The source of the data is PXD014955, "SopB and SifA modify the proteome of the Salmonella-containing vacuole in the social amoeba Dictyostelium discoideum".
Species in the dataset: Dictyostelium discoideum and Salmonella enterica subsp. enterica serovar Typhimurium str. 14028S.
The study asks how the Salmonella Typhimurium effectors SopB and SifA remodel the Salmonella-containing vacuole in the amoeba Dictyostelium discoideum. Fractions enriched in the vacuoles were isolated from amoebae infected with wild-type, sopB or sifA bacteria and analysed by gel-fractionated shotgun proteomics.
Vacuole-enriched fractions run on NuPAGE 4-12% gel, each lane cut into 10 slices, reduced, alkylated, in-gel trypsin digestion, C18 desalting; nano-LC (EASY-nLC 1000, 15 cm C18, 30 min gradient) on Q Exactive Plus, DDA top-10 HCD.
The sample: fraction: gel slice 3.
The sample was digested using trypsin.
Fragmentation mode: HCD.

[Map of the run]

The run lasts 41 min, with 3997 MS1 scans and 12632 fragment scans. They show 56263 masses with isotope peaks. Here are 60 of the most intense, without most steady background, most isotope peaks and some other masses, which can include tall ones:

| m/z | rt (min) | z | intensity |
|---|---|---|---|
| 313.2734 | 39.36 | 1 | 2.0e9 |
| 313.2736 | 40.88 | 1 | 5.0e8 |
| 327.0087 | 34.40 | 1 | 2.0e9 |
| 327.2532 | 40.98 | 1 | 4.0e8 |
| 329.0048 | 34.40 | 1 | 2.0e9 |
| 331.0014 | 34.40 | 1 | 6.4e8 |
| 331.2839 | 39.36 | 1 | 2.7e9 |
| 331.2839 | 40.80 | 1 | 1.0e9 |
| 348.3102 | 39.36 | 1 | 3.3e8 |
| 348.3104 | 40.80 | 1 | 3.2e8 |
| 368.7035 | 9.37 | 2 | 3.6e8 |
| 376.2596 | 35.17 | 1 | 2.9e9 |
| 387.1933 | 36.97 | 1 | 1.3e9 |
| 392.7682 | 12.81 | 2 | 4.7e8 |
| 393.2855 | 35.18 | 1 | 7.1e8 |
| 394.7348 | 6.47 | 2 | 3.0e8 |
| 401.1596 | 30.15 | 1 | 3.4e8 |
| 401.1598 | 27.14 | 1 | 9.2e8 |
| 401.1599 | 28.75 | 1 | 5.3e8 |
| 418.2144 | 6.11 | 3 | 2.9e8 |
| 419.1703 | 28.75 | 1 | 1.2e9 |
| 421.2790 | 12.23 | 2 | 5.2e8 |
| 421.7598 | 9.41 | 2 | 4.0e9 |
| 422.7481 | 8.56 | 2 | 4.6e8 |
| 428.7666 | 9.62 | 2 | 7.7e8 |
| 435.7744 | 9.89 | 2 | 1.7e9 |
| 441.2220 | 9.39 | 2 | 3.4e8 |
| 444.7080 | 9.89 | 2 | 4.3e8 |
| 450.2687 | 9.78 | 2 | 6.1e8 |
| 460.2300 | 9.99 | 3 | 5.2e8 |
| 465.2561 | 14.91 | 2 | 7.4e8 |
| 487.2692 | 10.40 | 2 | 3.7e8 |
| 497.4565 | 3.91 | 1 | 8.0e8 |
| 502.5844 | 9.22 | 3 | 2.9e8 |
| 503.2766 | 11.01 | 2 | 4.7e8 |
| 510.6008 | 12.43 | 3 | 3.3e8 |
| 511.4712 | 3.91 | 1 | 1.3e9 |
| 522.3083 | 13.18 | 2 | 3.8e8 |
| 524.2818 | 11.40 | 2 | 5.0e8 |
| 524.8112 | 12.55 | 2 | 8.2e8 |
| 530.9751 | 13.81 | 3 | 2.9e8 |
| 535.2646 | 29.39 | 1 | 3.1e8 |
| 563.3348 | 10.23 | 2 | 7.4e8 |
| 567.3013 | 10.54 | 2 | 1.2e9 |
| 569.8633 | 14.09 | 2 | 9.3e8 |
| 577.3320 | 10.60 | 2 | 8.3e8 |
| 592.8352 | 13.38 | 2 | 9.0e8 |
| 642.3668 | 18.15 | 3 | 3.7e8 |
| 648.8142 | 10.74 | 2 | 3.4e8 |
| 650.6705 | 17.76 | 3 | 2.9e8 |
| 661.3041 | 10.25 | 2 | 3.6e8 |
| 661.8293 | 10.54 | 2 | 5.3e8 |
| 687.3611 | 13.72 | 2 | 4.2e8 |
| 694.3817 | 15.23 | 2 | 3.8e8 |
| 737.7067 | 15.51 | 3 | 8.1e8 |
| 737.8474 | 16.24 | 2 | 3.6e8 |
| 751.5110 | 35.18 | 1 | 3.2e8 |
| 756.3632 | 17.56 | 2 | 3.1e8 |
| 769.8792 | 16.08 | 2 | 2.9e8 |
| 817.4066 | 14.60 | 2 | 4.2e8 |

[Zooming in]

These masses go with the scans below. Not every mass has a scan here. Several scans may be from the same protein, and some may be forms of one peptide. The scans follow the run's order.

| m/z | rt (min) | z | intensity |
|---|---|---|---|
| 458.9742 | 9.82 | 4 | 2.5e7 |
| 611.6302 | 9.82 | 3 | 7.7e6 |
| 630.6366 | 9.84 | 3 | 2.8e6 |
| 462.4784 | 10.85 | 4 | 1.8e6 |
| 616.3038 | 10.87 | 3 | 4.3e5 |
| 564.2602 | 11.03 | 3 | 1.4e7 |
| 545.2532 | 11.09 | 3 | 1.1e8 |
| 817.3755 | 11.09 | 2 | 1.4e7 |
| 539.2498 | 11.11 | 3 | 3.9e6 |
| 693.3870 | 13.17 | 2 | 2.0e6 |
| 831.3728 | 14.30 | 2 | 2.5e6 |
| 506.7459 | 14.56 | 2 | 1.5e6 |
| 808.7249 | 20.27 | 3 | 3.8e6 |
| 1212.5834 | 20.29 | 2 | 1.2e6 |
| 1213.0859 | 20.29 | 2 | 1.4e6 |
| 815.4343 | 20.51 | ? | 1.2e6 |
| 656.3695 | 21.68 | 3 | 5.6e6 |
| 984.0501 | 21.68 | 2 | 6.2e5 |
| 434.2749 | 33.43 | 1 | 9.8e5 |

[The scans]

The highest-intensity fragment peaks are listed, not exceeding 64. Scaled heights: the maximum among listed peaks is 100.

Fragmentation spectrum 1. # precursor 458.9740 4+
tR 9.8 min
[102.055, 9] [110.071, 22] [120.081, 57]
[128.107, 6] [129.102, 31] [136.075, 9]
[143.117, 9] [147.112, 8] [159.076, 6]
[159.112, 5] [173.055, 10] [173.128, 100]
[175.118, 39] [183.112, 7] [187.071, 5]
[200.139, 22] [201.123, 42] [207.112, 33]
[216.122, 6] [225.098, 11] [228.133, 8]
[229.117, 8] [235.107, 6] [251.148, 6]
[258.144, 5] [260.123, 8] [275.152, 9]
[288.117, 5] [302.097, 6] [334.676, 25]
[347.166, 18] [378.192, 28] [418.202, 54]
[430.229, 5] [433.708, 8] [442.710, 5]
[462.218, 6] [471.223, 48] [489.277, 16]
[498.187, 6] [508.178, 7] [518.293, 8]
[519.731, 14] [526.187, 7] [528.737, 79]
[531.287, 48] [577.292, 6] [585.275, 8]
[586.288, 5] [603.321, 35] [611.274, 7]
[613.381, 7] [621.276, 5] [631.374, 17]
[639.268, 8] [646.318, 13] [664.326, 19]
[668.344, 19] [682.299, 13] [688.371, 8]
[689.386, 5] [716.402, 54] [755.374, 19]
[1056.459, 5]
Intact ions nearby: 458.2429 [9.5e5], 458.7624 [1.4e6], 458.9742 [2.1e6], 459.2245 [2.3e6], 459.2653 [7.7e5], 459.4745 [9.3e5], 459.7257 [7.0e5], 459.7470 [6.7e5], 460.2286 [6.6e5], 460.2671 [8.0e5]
Peak assignments:
- 175.118: y1 +R
- 347.166: y3 +GD
- 418.202: y4 +A
- 531.287: y5 +L
- 668.344: y6 +H
- 334.676: y6++
- 755.374: y7 +S
- 378.192: y7++
- 442.710: y8++ +E
- 471.223: y9++ +G
- 1056.459: y10 +D
- 528.737: y10++
- 585.275: y11++ +I
- 200.139: b2 +AK
- 430.229: b4 +ET
- 577.292: b5 +F
- 664.326: b6 +S
- 433.708: y8-H2O++
- 462.218: y9-H2O++
- 519.731: y10-H2O++
- 183.112: b2-NH3
- 646.318: b6-H2O
- 159.076: internal GE-CO
- 173.055: internal DG
- 173.128: internal SI-CO
- 187.071: internal GE
- 201.123: internal SI
- 207.112: internal FS-CO
- 225.098: internal SH
- 229.117: internal ID
- 235.107: internal FS
- 251.148: internal HL
- 258.144: internal KE
- 302.097: internal DGE
- 102.055: E immonium
- 110.071: H immonium
- 120.081: F immonium
Interpretation: AKETFSIDGESHLAGDR (very high, 99%)

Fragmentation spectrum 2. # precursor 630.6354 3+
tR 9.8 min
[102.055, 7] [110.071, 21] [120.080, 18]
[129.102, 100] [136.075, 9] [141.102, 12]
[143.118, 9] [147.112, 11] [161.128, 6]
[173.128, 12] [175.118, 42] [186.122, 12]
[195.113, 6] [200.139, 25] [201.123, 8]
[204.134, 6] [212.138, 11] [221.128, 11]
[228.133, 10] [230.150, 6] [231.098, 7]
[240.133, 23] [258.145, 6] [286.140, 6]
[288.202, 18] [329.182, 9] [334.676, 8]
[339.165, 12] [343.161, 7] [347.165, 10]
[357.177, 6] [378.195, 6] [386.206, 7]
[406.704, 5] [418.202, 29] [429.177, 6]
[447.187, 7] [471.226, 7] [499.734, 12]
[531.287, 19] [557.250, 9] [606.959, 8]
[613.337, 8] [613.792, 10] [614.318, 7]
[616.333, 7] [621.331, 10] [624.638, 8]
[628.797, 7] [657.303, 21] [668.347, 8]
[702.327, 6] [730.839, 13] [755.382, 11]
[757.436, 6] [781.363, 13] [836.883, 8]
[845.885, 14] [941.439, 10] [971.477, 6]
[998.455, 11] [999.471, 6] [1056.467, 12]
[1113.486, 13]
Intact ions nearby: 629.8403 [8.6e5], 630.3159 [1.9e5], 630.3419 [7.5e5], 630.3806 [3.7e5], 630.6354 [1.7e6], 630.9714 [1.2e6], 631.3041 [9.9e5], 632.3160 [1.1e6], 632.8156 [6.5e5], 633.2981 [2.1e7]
Peak assignments: nothing assigned
Interpretation: no confident match

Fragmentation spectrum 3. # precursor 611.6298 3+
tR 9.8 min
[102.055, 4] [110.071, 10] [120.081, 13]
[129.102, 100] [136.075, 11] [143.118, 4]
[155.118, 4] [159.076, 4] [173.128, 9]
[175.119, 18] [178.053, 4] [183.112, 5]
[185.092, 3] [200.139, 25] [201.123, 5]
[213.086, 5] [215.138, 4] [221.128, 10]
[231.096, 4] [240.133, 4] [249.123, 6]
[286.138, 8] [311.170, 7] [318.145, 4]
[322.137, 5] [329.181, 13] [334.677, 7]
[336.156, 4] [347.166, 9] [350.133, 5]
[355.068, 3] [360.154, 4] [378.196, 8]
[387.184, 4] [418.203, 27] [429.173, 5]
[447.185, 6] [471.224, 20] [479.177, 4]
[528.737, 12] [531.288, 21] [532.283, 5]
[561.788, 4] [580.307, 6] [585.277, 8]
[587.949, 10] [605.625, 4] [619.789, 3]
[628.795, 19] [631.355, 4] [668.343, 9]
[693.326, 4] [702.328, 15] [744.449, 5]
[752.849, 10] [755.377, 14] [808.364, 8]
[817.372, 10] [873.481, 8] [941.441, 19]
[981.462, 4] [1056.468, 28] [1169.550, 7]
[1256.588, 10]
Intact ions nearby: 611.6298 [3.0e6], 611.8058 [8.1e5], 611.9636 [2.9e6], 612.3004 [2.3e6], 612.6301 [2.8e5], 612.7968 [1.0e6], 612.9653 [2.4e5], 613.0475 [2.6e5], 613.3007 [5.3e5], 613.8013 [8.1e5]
Same neutral mass as scan 1, at another charge and at about the same time. Shared peaks include scan 1's y6, y6++, y7, y7++, y9++, y10, y10++ and y11++.
Peak assignments:
- 175.119: y1 +R
- 347.166: y3 +GD
- 418.203: y4 +A
- 531.288: y5 +L
- 668.343: y6 +H
- 334.677: y6++
- 755.377: y7 +S
- 378.196: y7++
- 941.441: y9 +GE
- 471.224: y9++
- 1056.468: y10 +D
- 528.737: y10++
- 1169.550: y11 +I
- 585.277: y11++
- 1256.588: y12 +S
- 628.795: y12++
- 702.328: y13++ +F
- 752.849: y14++ +T
- 817.372: y15++ +E
- 587.949: y16+++ +K
- 200.139: b2 +AK
- 329.181: b3 +E
- 619.789: y12-H2O++
- 693.326: y13-H2O++
- 808.364: y15-H2O++
- 183.112: b2-NH3
- 311.170: b3-H2O
- 605.625: prec-H2O+++
- 173.128: internal SI-CO
- 201.123: internal SI
- 213.086: internal ET-H2O
- 221.128: internal TF-CO
- 231.096: internal ET
- 249.123: internal TF
- 286.138: internal IDG
- 318.145: internal TFS-H2O
- 336.156: internal TFS
- 102.055: E immonium
- 110.071: H immonium
- 120.081: F immonium
Interpretation: AKETFSIDGESHLAGDR (very high, 99%)

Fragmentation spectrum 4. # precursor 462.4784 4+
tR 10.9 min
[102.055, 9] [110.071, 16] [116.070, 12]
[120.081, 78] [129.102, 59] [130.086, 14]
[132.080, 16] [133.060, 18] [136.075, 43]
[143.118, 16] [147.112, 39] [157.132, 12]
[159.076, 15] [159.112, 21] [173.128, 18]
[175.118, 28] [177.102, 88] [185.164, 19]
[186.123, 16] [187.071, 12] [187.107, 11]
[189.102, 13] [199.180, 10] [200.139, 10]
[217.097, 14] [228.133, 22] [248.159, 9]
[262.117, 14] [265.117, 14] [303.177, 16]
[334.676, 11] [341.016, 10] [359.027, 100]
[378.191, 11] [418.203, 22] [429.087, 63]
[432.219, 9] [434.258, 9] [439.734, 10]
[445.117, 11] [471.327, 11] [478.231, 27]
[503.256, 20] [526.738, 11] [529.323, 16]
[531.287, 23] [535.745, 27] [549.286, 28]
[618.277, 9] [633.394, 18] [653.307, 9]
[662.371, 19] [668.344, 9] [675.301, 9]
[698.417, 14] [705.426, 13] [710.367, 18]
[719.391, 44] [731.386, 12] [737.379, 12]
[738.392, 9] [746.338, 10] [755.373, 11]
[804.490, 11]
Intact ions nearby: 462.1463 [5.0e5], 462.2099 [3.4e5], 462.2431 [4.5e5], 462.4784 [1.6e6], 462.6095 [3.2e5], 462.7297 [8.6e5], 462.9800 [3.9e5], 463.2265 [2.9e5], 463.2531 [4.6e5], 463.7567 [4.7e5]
Relative to scan 3, this peptide measures about 14.02 Da heavier. The peaks in common include that scan's b2, y1, y4, y5, y6, y6++, y7 and y7++. Shifted by that mass, divided by the ion's charge: that scan's y9++ to 478.231, y10++ to 535.745.
Peak assignments:
- 175.118: y1 +R
- 418.203: y4 +AGD
- 531.287: y5 +L
- 668.344: y6 +H
- 334.676: y6++
- 755.373: y7 +S
- 378.191: y7++
- 478.231: y9++ +GE(me)
- 535.745: y10++ +D
- 200.139: b2 +AK
- 526.738: y10-H2O++
- 102.055: E immonium
- 110.071: H immonium
- 120.081: F immonium
Interpretation: AKETFSIDGE(me)SHLAGDR (high, 85%)

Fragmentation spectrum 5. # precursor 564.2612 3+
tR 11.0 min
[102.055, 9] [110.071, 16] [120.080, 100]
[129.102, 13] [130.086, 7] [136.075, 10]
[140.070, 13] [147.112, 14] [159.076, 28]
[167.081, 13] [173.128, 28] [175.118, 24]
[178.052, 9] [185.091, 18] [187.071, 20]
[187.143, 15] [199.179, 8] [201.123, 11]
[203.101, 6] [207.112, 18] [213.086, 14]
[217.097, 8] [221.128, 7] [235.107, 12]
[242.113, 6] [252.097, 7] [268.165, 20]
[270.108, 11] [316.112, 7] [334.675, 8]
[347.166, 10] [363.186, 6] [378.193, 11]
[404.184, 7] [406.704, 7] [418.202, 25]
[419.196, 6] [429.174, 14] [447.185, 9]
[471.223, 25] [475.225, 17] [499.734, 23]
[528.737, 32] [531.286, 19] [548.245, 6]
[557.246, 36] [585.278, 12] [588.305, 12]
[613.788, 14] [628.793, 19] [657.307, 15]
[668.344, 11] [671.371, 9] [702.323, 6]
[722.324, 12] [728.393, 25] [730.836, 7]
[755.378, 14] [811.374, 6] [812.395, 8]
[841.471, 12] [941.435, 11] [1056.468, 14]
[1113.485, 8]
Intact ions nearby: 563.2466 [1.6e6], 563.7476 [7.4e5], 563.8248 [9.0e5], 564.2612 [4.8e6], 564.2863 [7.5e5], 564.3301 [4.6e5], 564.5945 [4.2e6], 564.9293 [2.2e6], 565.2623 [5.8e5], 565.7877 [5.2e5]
Peak assignments:
- 175.118: y1 +R
- 347.166: y3 +GD
- 418.202: y4 +A
- 531.286: y5 +L
- 668.344: y6 +H
- 334.675: y6++
- 755.378: y7 +S
- 378.193: y7++
- 941.435: y8 +E(cam)
- 471.223: y8++
- 499.734: y9++ +G
- 1113.485: y10 +D
- 557.246: y10++
- 613.788: y11++ +I
- 657.307: y12++ +S
- 730.836: y13++ +F
- 548.245: y10-H2O++
- 722.324: y13-NH3++
- 213.086: b2-H2O
- 447.185: b4-H2O
- 102.055: a1
- 203.101: a2
- 173.128: internal SI-CO
- 201.123: internal SI
- 207.112: internal FS-CO
- 217.097: internal FS-H2O
- 235.107: internal FS
- 110.071: H immonium
- 120.080: F immonium
Interpretation: ETFSIDGE(cam)SHLAGDR (very low, 30%) / ETFSID(cam)GESHLAGDR (very low, 25%) / (cam)-ETFSIDGESHLAGDR (very low, 5%)
The doubt is over which residue is modified.

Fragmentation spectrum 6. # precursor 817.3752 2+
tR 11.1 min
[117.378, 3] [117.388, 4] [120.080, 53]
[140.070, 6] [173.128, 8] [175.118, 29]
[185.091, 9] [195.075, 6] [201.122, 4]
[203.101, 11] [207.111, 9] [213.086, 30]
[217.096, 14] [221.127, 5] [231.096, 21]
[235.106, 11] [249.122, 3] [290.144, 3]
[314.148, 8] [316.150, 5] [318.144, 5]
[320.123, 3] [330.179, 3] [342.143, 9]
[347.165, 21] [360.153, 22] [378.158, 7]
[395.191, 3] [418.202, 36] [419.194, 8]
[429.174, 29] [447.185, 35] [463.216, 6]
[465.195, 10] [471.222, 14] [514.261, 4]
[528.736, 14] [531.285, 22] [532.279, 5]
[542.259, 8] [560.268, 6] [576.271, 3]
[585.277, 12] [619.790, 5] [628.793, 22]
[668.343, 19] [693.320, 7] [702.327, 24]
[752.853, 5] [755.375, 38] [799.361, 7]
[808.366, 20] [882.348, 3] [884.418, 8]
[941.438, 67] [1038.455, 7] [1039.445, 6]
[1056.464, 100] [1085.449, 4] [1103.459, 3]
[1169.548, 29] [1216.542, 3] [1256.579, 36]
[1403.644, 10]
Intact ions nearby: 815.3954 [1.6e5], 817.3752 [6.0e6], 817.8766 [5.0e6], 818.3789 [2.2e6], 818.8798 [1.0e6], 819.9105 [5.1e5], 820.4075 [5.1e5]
Relative to scan 1, the neutral mass is about 199.13 Da lighter. Shared peaks include that scan's y4, y5, y6, y7, y9++, y10, y10++ and y11++. Moved by the same mass: that scan's b4 to 231.096 (b2 here), b6 to 465.195 (b4 here).
Peak assignments:
- 175.118: y1 +R
- 290.144: y2 +D
- 347.165: y3 +G
- 418.202: y4 +A
- 531.285: y5 +L
- 668.343: y6 +H
- 755.375: y7 +S
- 884.418: y8 +E
- 941.438: y9 +G
- 471.222: y9++
- 1056.464: y10 +D
- 528.736: y10++
- 1169.548: y11 +I
- 585.277: y11++
- 1256.579: y12 +S
- 628.793: y12++
- 1403.644: y13 +F
- 702.327: y13++
- 752.853: y14++ +T
- 231.096: b2 +ET
- 465.195: b4 +FS
- 1103.459: b10
- 1216.542: b11 +L
- 514.261: y5-NH3
- 1038.455: y10-H2O
- 1039.445: y10-NH3
- 576.271: y11-H2O++
- 619.790: y12-H2O++
- 693.320: y13-H2O++
- 213.086: b2-H2O
- 360.153: b3-H2O
- 447.185: b4-H2O
- 560.268: b5-H2O
- 1085.449: b10-H2O
- 203.101: a2
- 808.366: prec-H2O++
- 173.128: internal SI-CO
- 201.122: internal SI
- 207.111: internal FS-CO
- 217.096: internal FS-H2O
- 221.127: internal TF-CO
- 235.106: internal FS
- 249.122: internal TF
- 316.150: internal SID
- 463.216: internal FSID
- 120.080: F immonium
Interpretation: ETFSIDGESHLAGDR (very high, 99%)

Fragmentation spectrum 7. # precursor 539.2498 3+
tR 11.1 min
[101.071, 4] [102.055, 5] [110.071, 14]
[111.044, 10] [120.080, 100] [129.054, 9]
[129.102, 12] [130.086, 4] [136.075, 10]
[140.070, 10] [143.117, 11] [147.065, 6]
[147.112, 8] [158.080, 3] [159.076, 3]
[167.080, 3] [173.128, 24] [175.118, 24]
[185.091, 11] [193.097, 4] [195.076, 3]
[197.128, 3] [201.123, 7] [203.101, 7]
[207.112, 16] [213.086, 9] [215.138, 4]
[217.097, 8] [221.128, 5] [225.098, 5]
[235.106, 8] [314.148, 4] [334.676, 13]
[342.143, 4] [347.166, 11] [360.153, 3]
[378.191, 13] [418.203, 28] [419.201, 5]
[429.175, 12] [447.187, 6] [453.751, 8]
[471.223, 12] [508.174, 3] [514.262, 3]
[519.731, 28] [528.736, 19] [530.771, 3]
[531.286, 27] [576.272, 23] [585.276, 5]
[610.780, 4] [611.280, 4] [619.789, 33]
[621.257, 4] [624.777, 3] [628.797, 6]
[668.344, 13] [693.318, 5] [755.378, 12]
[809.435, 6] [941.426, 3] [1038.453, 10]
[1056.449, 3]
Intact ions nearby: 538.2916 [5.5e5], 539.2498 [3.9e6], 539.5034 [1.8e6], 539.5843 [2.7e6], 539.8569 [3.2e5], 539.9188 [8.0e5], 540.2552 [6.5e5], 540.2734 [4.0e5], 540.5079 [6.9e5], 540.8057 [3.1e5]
Peak assignments: nothing assigned
Interpretation: unknown

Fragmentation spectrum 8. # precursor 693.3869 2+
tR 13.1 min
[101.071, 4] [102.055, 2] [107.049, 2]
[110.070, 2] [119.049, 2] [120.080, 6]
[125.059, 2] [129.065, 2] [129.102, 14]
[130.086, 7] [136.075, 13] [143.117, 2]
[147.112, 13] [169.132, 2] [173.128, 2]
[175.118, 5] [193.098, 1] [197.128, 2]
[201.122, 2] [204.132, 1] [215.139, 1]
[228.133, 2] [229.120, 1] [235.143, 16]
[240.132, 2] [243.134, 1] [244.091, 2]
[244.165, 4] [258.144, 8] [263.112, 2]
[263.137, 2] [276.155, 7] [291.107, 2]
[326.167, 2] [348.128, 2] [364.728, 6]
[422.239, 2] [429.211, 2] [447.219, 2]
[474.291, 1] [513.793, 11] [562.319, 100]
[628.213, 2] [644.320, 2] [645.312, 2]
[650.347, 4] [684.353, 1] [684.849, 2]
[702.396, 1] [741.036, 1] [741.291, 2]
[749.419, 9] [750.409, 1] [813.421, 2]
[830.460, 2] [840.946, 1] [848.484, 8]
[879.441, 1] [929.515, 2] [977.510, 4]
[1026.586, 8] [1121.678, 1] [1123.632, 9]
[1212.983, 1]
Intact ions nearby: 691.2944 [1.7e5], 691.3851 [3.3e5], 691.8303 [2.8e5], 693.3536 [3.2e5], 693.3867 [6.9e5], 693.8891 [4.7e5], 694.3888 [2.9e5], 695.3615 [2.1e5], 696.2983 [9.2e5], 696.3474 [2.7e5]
Peak assignments:
- 147.112: y1 +K
- 276.155: y2 +E
- 474.291: y4 +VV
- 702.396: y6 +VE
- 830.460: y7 +Q
- 1026.586: y9 +PV
- 513.793: y9++
- 1123.632: y10 +P
- 562.319: y10++
- 263.137: b2 +YV
- 129.102: y1-H2O
- 130.086: y1-NH3
- 258.144: y2-H2O
- 235.143: a2
- 169.132: internal VP-CO
- 197.128: internal VP
- 201.122: internal VE-CO
- 228.133: internal VQ
- 229.120: internal VE
- 422.239: internal PPVQ
- 650.347: internal PPVQVE
- 101.071: Q immonium
- 102.055: E immonium
- 136.075: Y immonium
Interpretation: YVPPVQVEVVEK (very high, 99%)

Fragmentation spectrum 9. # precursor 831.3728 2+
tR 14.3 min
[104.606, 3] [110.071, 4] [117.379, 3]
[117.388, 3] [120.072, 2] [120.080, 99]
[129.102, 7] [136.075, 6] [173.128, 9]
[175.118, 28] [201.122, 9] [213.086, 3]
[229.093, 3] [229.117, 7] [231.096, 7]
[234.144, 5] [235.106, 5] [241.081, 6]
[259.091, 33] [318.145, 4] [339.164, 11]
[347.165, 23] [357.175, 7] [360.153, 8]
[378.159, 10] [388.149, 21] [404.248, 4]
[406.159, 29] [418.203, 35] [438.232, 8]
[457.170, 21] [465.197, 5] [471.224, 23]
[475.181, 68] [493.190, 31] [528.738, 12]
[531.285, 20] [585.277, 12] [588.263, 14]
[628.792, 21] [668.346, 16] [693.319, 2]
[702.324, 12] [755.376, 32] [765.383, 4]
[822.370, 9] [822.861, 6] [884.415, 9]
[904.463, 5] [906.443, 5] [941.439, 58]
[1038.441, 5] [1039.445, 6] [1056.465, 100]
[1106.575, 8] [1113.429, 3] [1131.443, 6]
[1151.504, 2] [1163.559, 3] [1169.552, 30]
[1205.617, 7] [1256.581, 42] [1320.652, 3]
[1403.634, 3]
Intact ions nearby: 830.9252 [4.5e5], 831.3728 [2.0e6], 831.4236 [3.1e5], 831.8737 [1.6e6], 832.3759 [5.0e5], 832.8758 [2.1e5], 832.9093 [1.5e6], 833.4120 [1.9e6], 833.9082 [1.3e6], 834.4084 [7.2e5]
Against scan 6, this peptide measures about 28.00 Da heavier. Recurring here: scan 6's y10, y10++, y11, y11++, y12, y12++, y13 and y13++. Moved by the same mass: that scan's b2 to 259.091, b4 to 493.190, b10 to 1131.443.
Peak assignments:
- 175.118: y1 +R
- 347.165: y3 +GD
- 418.203: y4 +A
- 531.285: y5 +L
- 668.346: y6 +H
- 755.376: y7 +S
- 884.415: y8 +E
- 941.439: y9 +G
- 471.224: y9++
- 1056.465: y10 +D
- 528.738: y10++
- 1169.552: y11 +I
- 585.277: y11++
- 1256.581: y12 +S
- 628.792: y12++
- 1403.634: y13 +F
- 702.324: y13++
- 259.091: b2 +(fo)-ET
- 406.159: b3 +F
- 493.190: b4 +S
- 1131.443: b10
- 1039.445: y10-NH3
- 693.319: y13-H2O++
- 241.081: b2-H2O
- 388.149: b3-H2O
- 475.181: b4-H2O
- 588.263: b5-H2O
- 231.096: a2
- 465.197: a4
- 822.370: prec-H2O++
- 822.861: prec-NH3++
- 173.128: internal SI-CO
- 201.122: internal SI
- 229.117: internal ID
- 235.106: internal FS
- 357.175: internal LAGD
- 110.071: H immonium
- 120.080: F immonium
Interpretation: (fo)-ETFSIDGESHLAGDR (moderate, 80%) / ET(fo)FSIDGESHLAGDR (very low, 10%)
The doubt is over which residue is modified.

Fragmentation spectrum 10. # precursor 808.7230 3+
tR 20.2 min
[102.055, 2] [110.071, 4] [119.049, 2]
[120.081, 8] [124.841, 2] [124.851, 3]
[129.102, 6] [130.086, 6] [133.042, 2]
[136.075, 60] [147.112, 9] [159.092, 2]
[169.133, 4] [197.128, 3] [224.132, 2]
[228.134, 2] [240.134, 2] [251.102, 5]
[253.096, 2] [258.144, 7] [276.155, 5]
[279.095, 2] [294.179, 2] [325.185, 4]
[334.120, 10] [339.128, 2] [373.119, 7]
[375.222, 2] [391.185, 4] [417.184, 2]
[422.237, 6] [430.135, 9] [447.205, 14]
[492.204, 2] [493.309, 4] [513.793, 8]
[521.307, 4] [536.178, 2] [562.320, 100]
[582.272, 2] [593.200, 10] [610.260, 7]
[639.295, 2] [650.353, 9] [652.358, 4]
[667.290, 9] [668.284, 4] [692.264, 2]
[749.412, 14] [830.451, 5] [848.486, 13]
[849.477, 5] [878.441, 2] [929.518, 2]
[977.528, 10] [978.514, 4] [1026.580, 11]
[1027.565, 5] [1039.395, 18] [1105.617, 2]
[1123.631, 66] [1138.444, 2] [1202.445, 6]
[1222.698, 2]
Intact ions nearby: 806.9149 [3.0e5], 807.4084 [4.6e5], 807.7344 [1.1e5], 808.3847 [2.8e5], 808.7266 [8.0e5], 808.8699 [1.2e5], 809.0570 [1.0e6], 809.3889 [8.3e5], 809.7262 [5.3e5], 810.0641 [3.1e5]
Against scan 8, this peptide measures about 1038.39 Da heavier. Shared peaks include that scan's y1, y2, y7, y9, y9++, y10 and y10++.
Peak assignments:
- 147.112: y1 +K
- 276.155: y2 +E
- 375.222: y3 +V
- 830.451: y7
- 929.518: y8 +V
- 1026.580: y9 +P
- 513.793: y9++
- 1123.631: y10 +P
- 562.320: y10++
- 1222.698: y11 +V
- 334.120: b2 +WM(ox)
- 447.205: b3 +I
- 610.260: b4 +Y
- 667.290: b5 +G
- 1039.395: b8 +PC(cam)D
- 1202.445: b9 +Y
- 129.102: y1-H2O
- 130.086: y1-NH3
- 258.144: y2-H2O
- 1105.617: y10-H2O
- 582.272: a4
- 639.295: a5
- 169.133: internal VP-CO
- 197.128: internal VP
- 228.134: internal VQ
- 251.102: internal DY-CO
- 279.095: internal DY
- 294.179: internal VPP
- 325.185: internal PVQ
- 373.119: internal PC(cam)D
- 422.237: internal PPVQ
- 430.135: internal GPC(cam)D
- 521.307: internal PPVQV
- 536.178: internal PC(cam)DY
- 102.055: E immonium
- 133.042: C(cam) immonium
- 136.075: Y immonium
- 159.092: W immonium
Interpretation: WM(ox)IYGPC(cam)DYVPPVQVEVVEK (very high, 98%)

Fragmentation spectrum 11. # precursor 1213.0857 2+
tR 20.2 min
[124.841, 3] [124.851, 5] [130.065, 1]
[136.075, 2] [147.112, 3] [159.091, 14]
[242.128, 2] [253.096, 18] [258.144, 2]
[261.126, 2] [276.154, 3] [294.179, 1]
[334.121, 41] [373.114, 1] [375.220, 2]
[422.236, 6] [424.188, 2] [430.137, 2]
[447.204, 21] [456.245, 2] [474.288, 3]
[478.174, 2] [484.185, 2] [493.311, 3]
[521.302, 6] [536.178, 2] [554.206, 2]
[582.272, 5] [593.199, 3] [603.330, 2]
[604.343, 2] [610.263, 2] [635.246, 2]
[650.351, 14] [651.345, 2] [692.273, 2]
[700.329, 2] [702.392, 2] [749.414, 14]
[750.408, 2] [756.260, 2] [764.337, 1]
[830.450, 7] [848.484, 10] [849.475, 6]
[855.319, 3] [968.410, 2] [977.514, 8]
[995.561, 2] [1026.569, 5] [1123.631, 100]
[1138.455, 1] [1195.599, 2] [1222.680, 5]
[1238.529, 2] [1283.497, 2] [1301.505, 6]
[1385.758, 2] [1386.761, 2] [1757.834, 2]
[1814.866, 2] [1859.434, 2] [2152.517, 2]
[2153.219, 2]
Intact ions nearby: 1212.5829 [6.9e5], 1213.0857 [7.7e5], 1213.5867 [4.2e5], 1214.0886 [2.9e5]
Peak assignments:
- 147.112: y1 +K
- 276.154: y2 +E
- 375.220: y3 +V
- 474.288: y4 +V
- 603.330: y5 +E
- 702.392: y6 +V
- 830.450: y7 +Q
- 1026.569: y9 +PV
- 1123.631: y10 +P
- 1222.680: y11 +V
- 1385.758: y12 +Y
- 1757.834: y15 +PC(cam)D
- 1814.866: y16 +G
- 334.121: b2 +WM(ox)
- 447.204: b3 +I
- 610.263: b4 +Y
- 764.337: b6 +GP
- 1301.505: b10
- 258.144: y2-H2O
- 1138.455: b9-CH4SO
- 1283.497: b10-H2O
- 582.272: a4
- 261.126: internal M(ox)I
- 294.179: internal VPP
- 373.114: internal PC(cam)D
- 422.236: internal PPVQ
- 424.188: internal M(ox)IY
- 430.137: internal GPC(cam)D
- 478.174: internal YGPC(cam)
- 521.302: internal PPVQV
- 536.178: internal PC(cam)DY
- 635.246: internal PC(cam)DYV
- 136.075: Y immonium
- 159.091: W immonium
- 1386.761: y12 isotope
Interpretation: WM(ox)IYGPC(cam)DYVPPVQVEVVEK at M+1 (high, 95%) / W(ox)MIYGPC(cam)DYVPPVQVEVVEK at M+1 (very low, 5%)
The doubt is over which residue is modified.

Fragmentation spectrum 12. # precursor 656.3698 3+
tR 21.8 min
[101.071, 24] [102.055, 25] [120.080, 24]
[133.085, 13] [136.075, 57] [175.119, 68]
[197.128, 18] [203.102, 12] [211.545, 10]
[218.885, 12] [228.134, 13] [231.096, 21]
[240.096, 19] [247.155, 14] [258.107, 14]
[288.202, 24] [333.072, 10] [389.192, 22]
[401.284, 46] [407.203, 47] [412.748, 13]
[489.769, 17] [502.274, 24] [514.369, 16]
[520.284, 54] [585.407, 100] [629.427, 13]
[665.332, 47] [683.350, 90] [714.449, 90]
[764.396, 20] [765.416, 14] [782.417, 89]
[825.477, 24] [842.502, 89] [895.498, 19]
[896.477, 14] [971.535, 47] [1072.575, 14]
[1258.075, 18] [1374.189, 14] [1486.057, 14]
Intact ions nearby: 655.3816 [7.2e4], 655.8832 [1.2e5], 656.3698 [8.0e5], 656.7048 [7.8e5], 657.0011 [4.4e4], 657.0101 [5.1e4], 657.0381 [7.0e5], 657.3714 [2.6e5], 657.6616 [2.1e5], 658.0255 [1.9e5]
Peak assignments:
- 175.119: y1 +R
- 288.202: y2 +L
- 401.284: y3 +L
- 514.369: y4 +L
- 585.407: y5 +A
- 714.449: y6 +E
- 842.502: y7 +Q
- 407.203: b3 +(ac)-IHN
- 520.284: b4 +I
- 683.350: b5 +Y
- 782.417: b6 +V
- 895.498: b7 +L
- 825.477: y7-NH3
- 412.748: y7-H2O++
- 389.192: b3-H2O
- 502.274: b4-H2O
- 665.332: b5-H2O
- 489.769: b8-H2O++
- 203.102: internal TE-CO
- 228.134: internal NI
- 231.096: internal TE
- 240.096: internal EQ-H2O
- 258.107: internal EQ
- 101.071: Q immonium
- 102.055: E immonium
- 136.075: Y immonium
Interpretation: (ac)-IHNIYVLTEQEALLLR (high, 90%)

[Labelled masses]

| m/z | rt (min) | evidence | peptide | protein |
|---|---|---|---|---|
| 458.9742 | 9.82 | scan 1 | AKETFSIDGESHLAGDR | mvpA |
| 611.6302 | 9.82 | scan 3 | AKETFSIDGESHLAGDR | mvpA |
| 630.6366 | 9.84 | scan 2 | unlabelled | - |
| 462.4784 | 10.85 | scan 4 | AKETFSIDGE(me)SHLAGDR | mvpA |
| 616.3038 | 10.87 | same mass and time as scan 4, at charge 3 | AKETFSIDGE(me)SHLAGDR | mvpA |
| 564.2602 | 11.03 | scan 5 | ETFSIDGE(cam)SHLAGDR (only a guess) | mvpA, if the peptide is right |
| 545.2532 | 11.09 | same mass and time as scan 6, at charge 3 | ETFSIDGESHLAGDR | mvpA |
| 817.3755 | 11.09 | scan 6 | ETFSIDGESHLAGDR | mvpA |
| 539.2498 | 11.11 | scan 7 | unlabelled | - |
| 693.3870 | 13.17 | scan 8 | YVPPVQVEVVEK | mvpA |
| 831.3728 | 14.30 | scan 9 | (fo)-ETFSIDGESHLAGDR (site uncertain) | mvpA |
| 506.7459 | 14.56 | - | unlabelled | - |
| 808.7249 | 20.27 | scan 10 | WM(ox)IYGPC(cam)DYVPPVQVEVVEK | mvpA |
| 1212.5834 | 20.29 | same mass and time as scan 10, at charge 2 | WM(ox)IYGPC(cam)DYVPPVQVEVVEK | mvpA |
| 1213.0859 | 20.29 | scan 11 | WM(ox)IYGPC(cam)DYVPPVQVEVVEK at M+1 (site uncertain) | mvpA |
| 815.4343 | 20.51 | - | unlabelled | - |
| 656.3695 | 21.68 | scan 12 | (ac)-IHNIYVLTEQEALLLR | mvpA |
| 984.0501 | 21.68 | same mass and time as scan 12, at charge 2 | (ac)-IHNIYVLTEQEALLLR | mvpA |
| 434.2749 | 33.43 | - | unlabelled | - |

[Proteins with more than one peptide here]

- Scans 1, 3, 4, 6, 8, 9, 10, 11 and 12: 5 peptides of Major vault protein alpha (mvpA, P34118). These scans cover residues 321-373 of its 843 residues. Scan 5 may belong here too.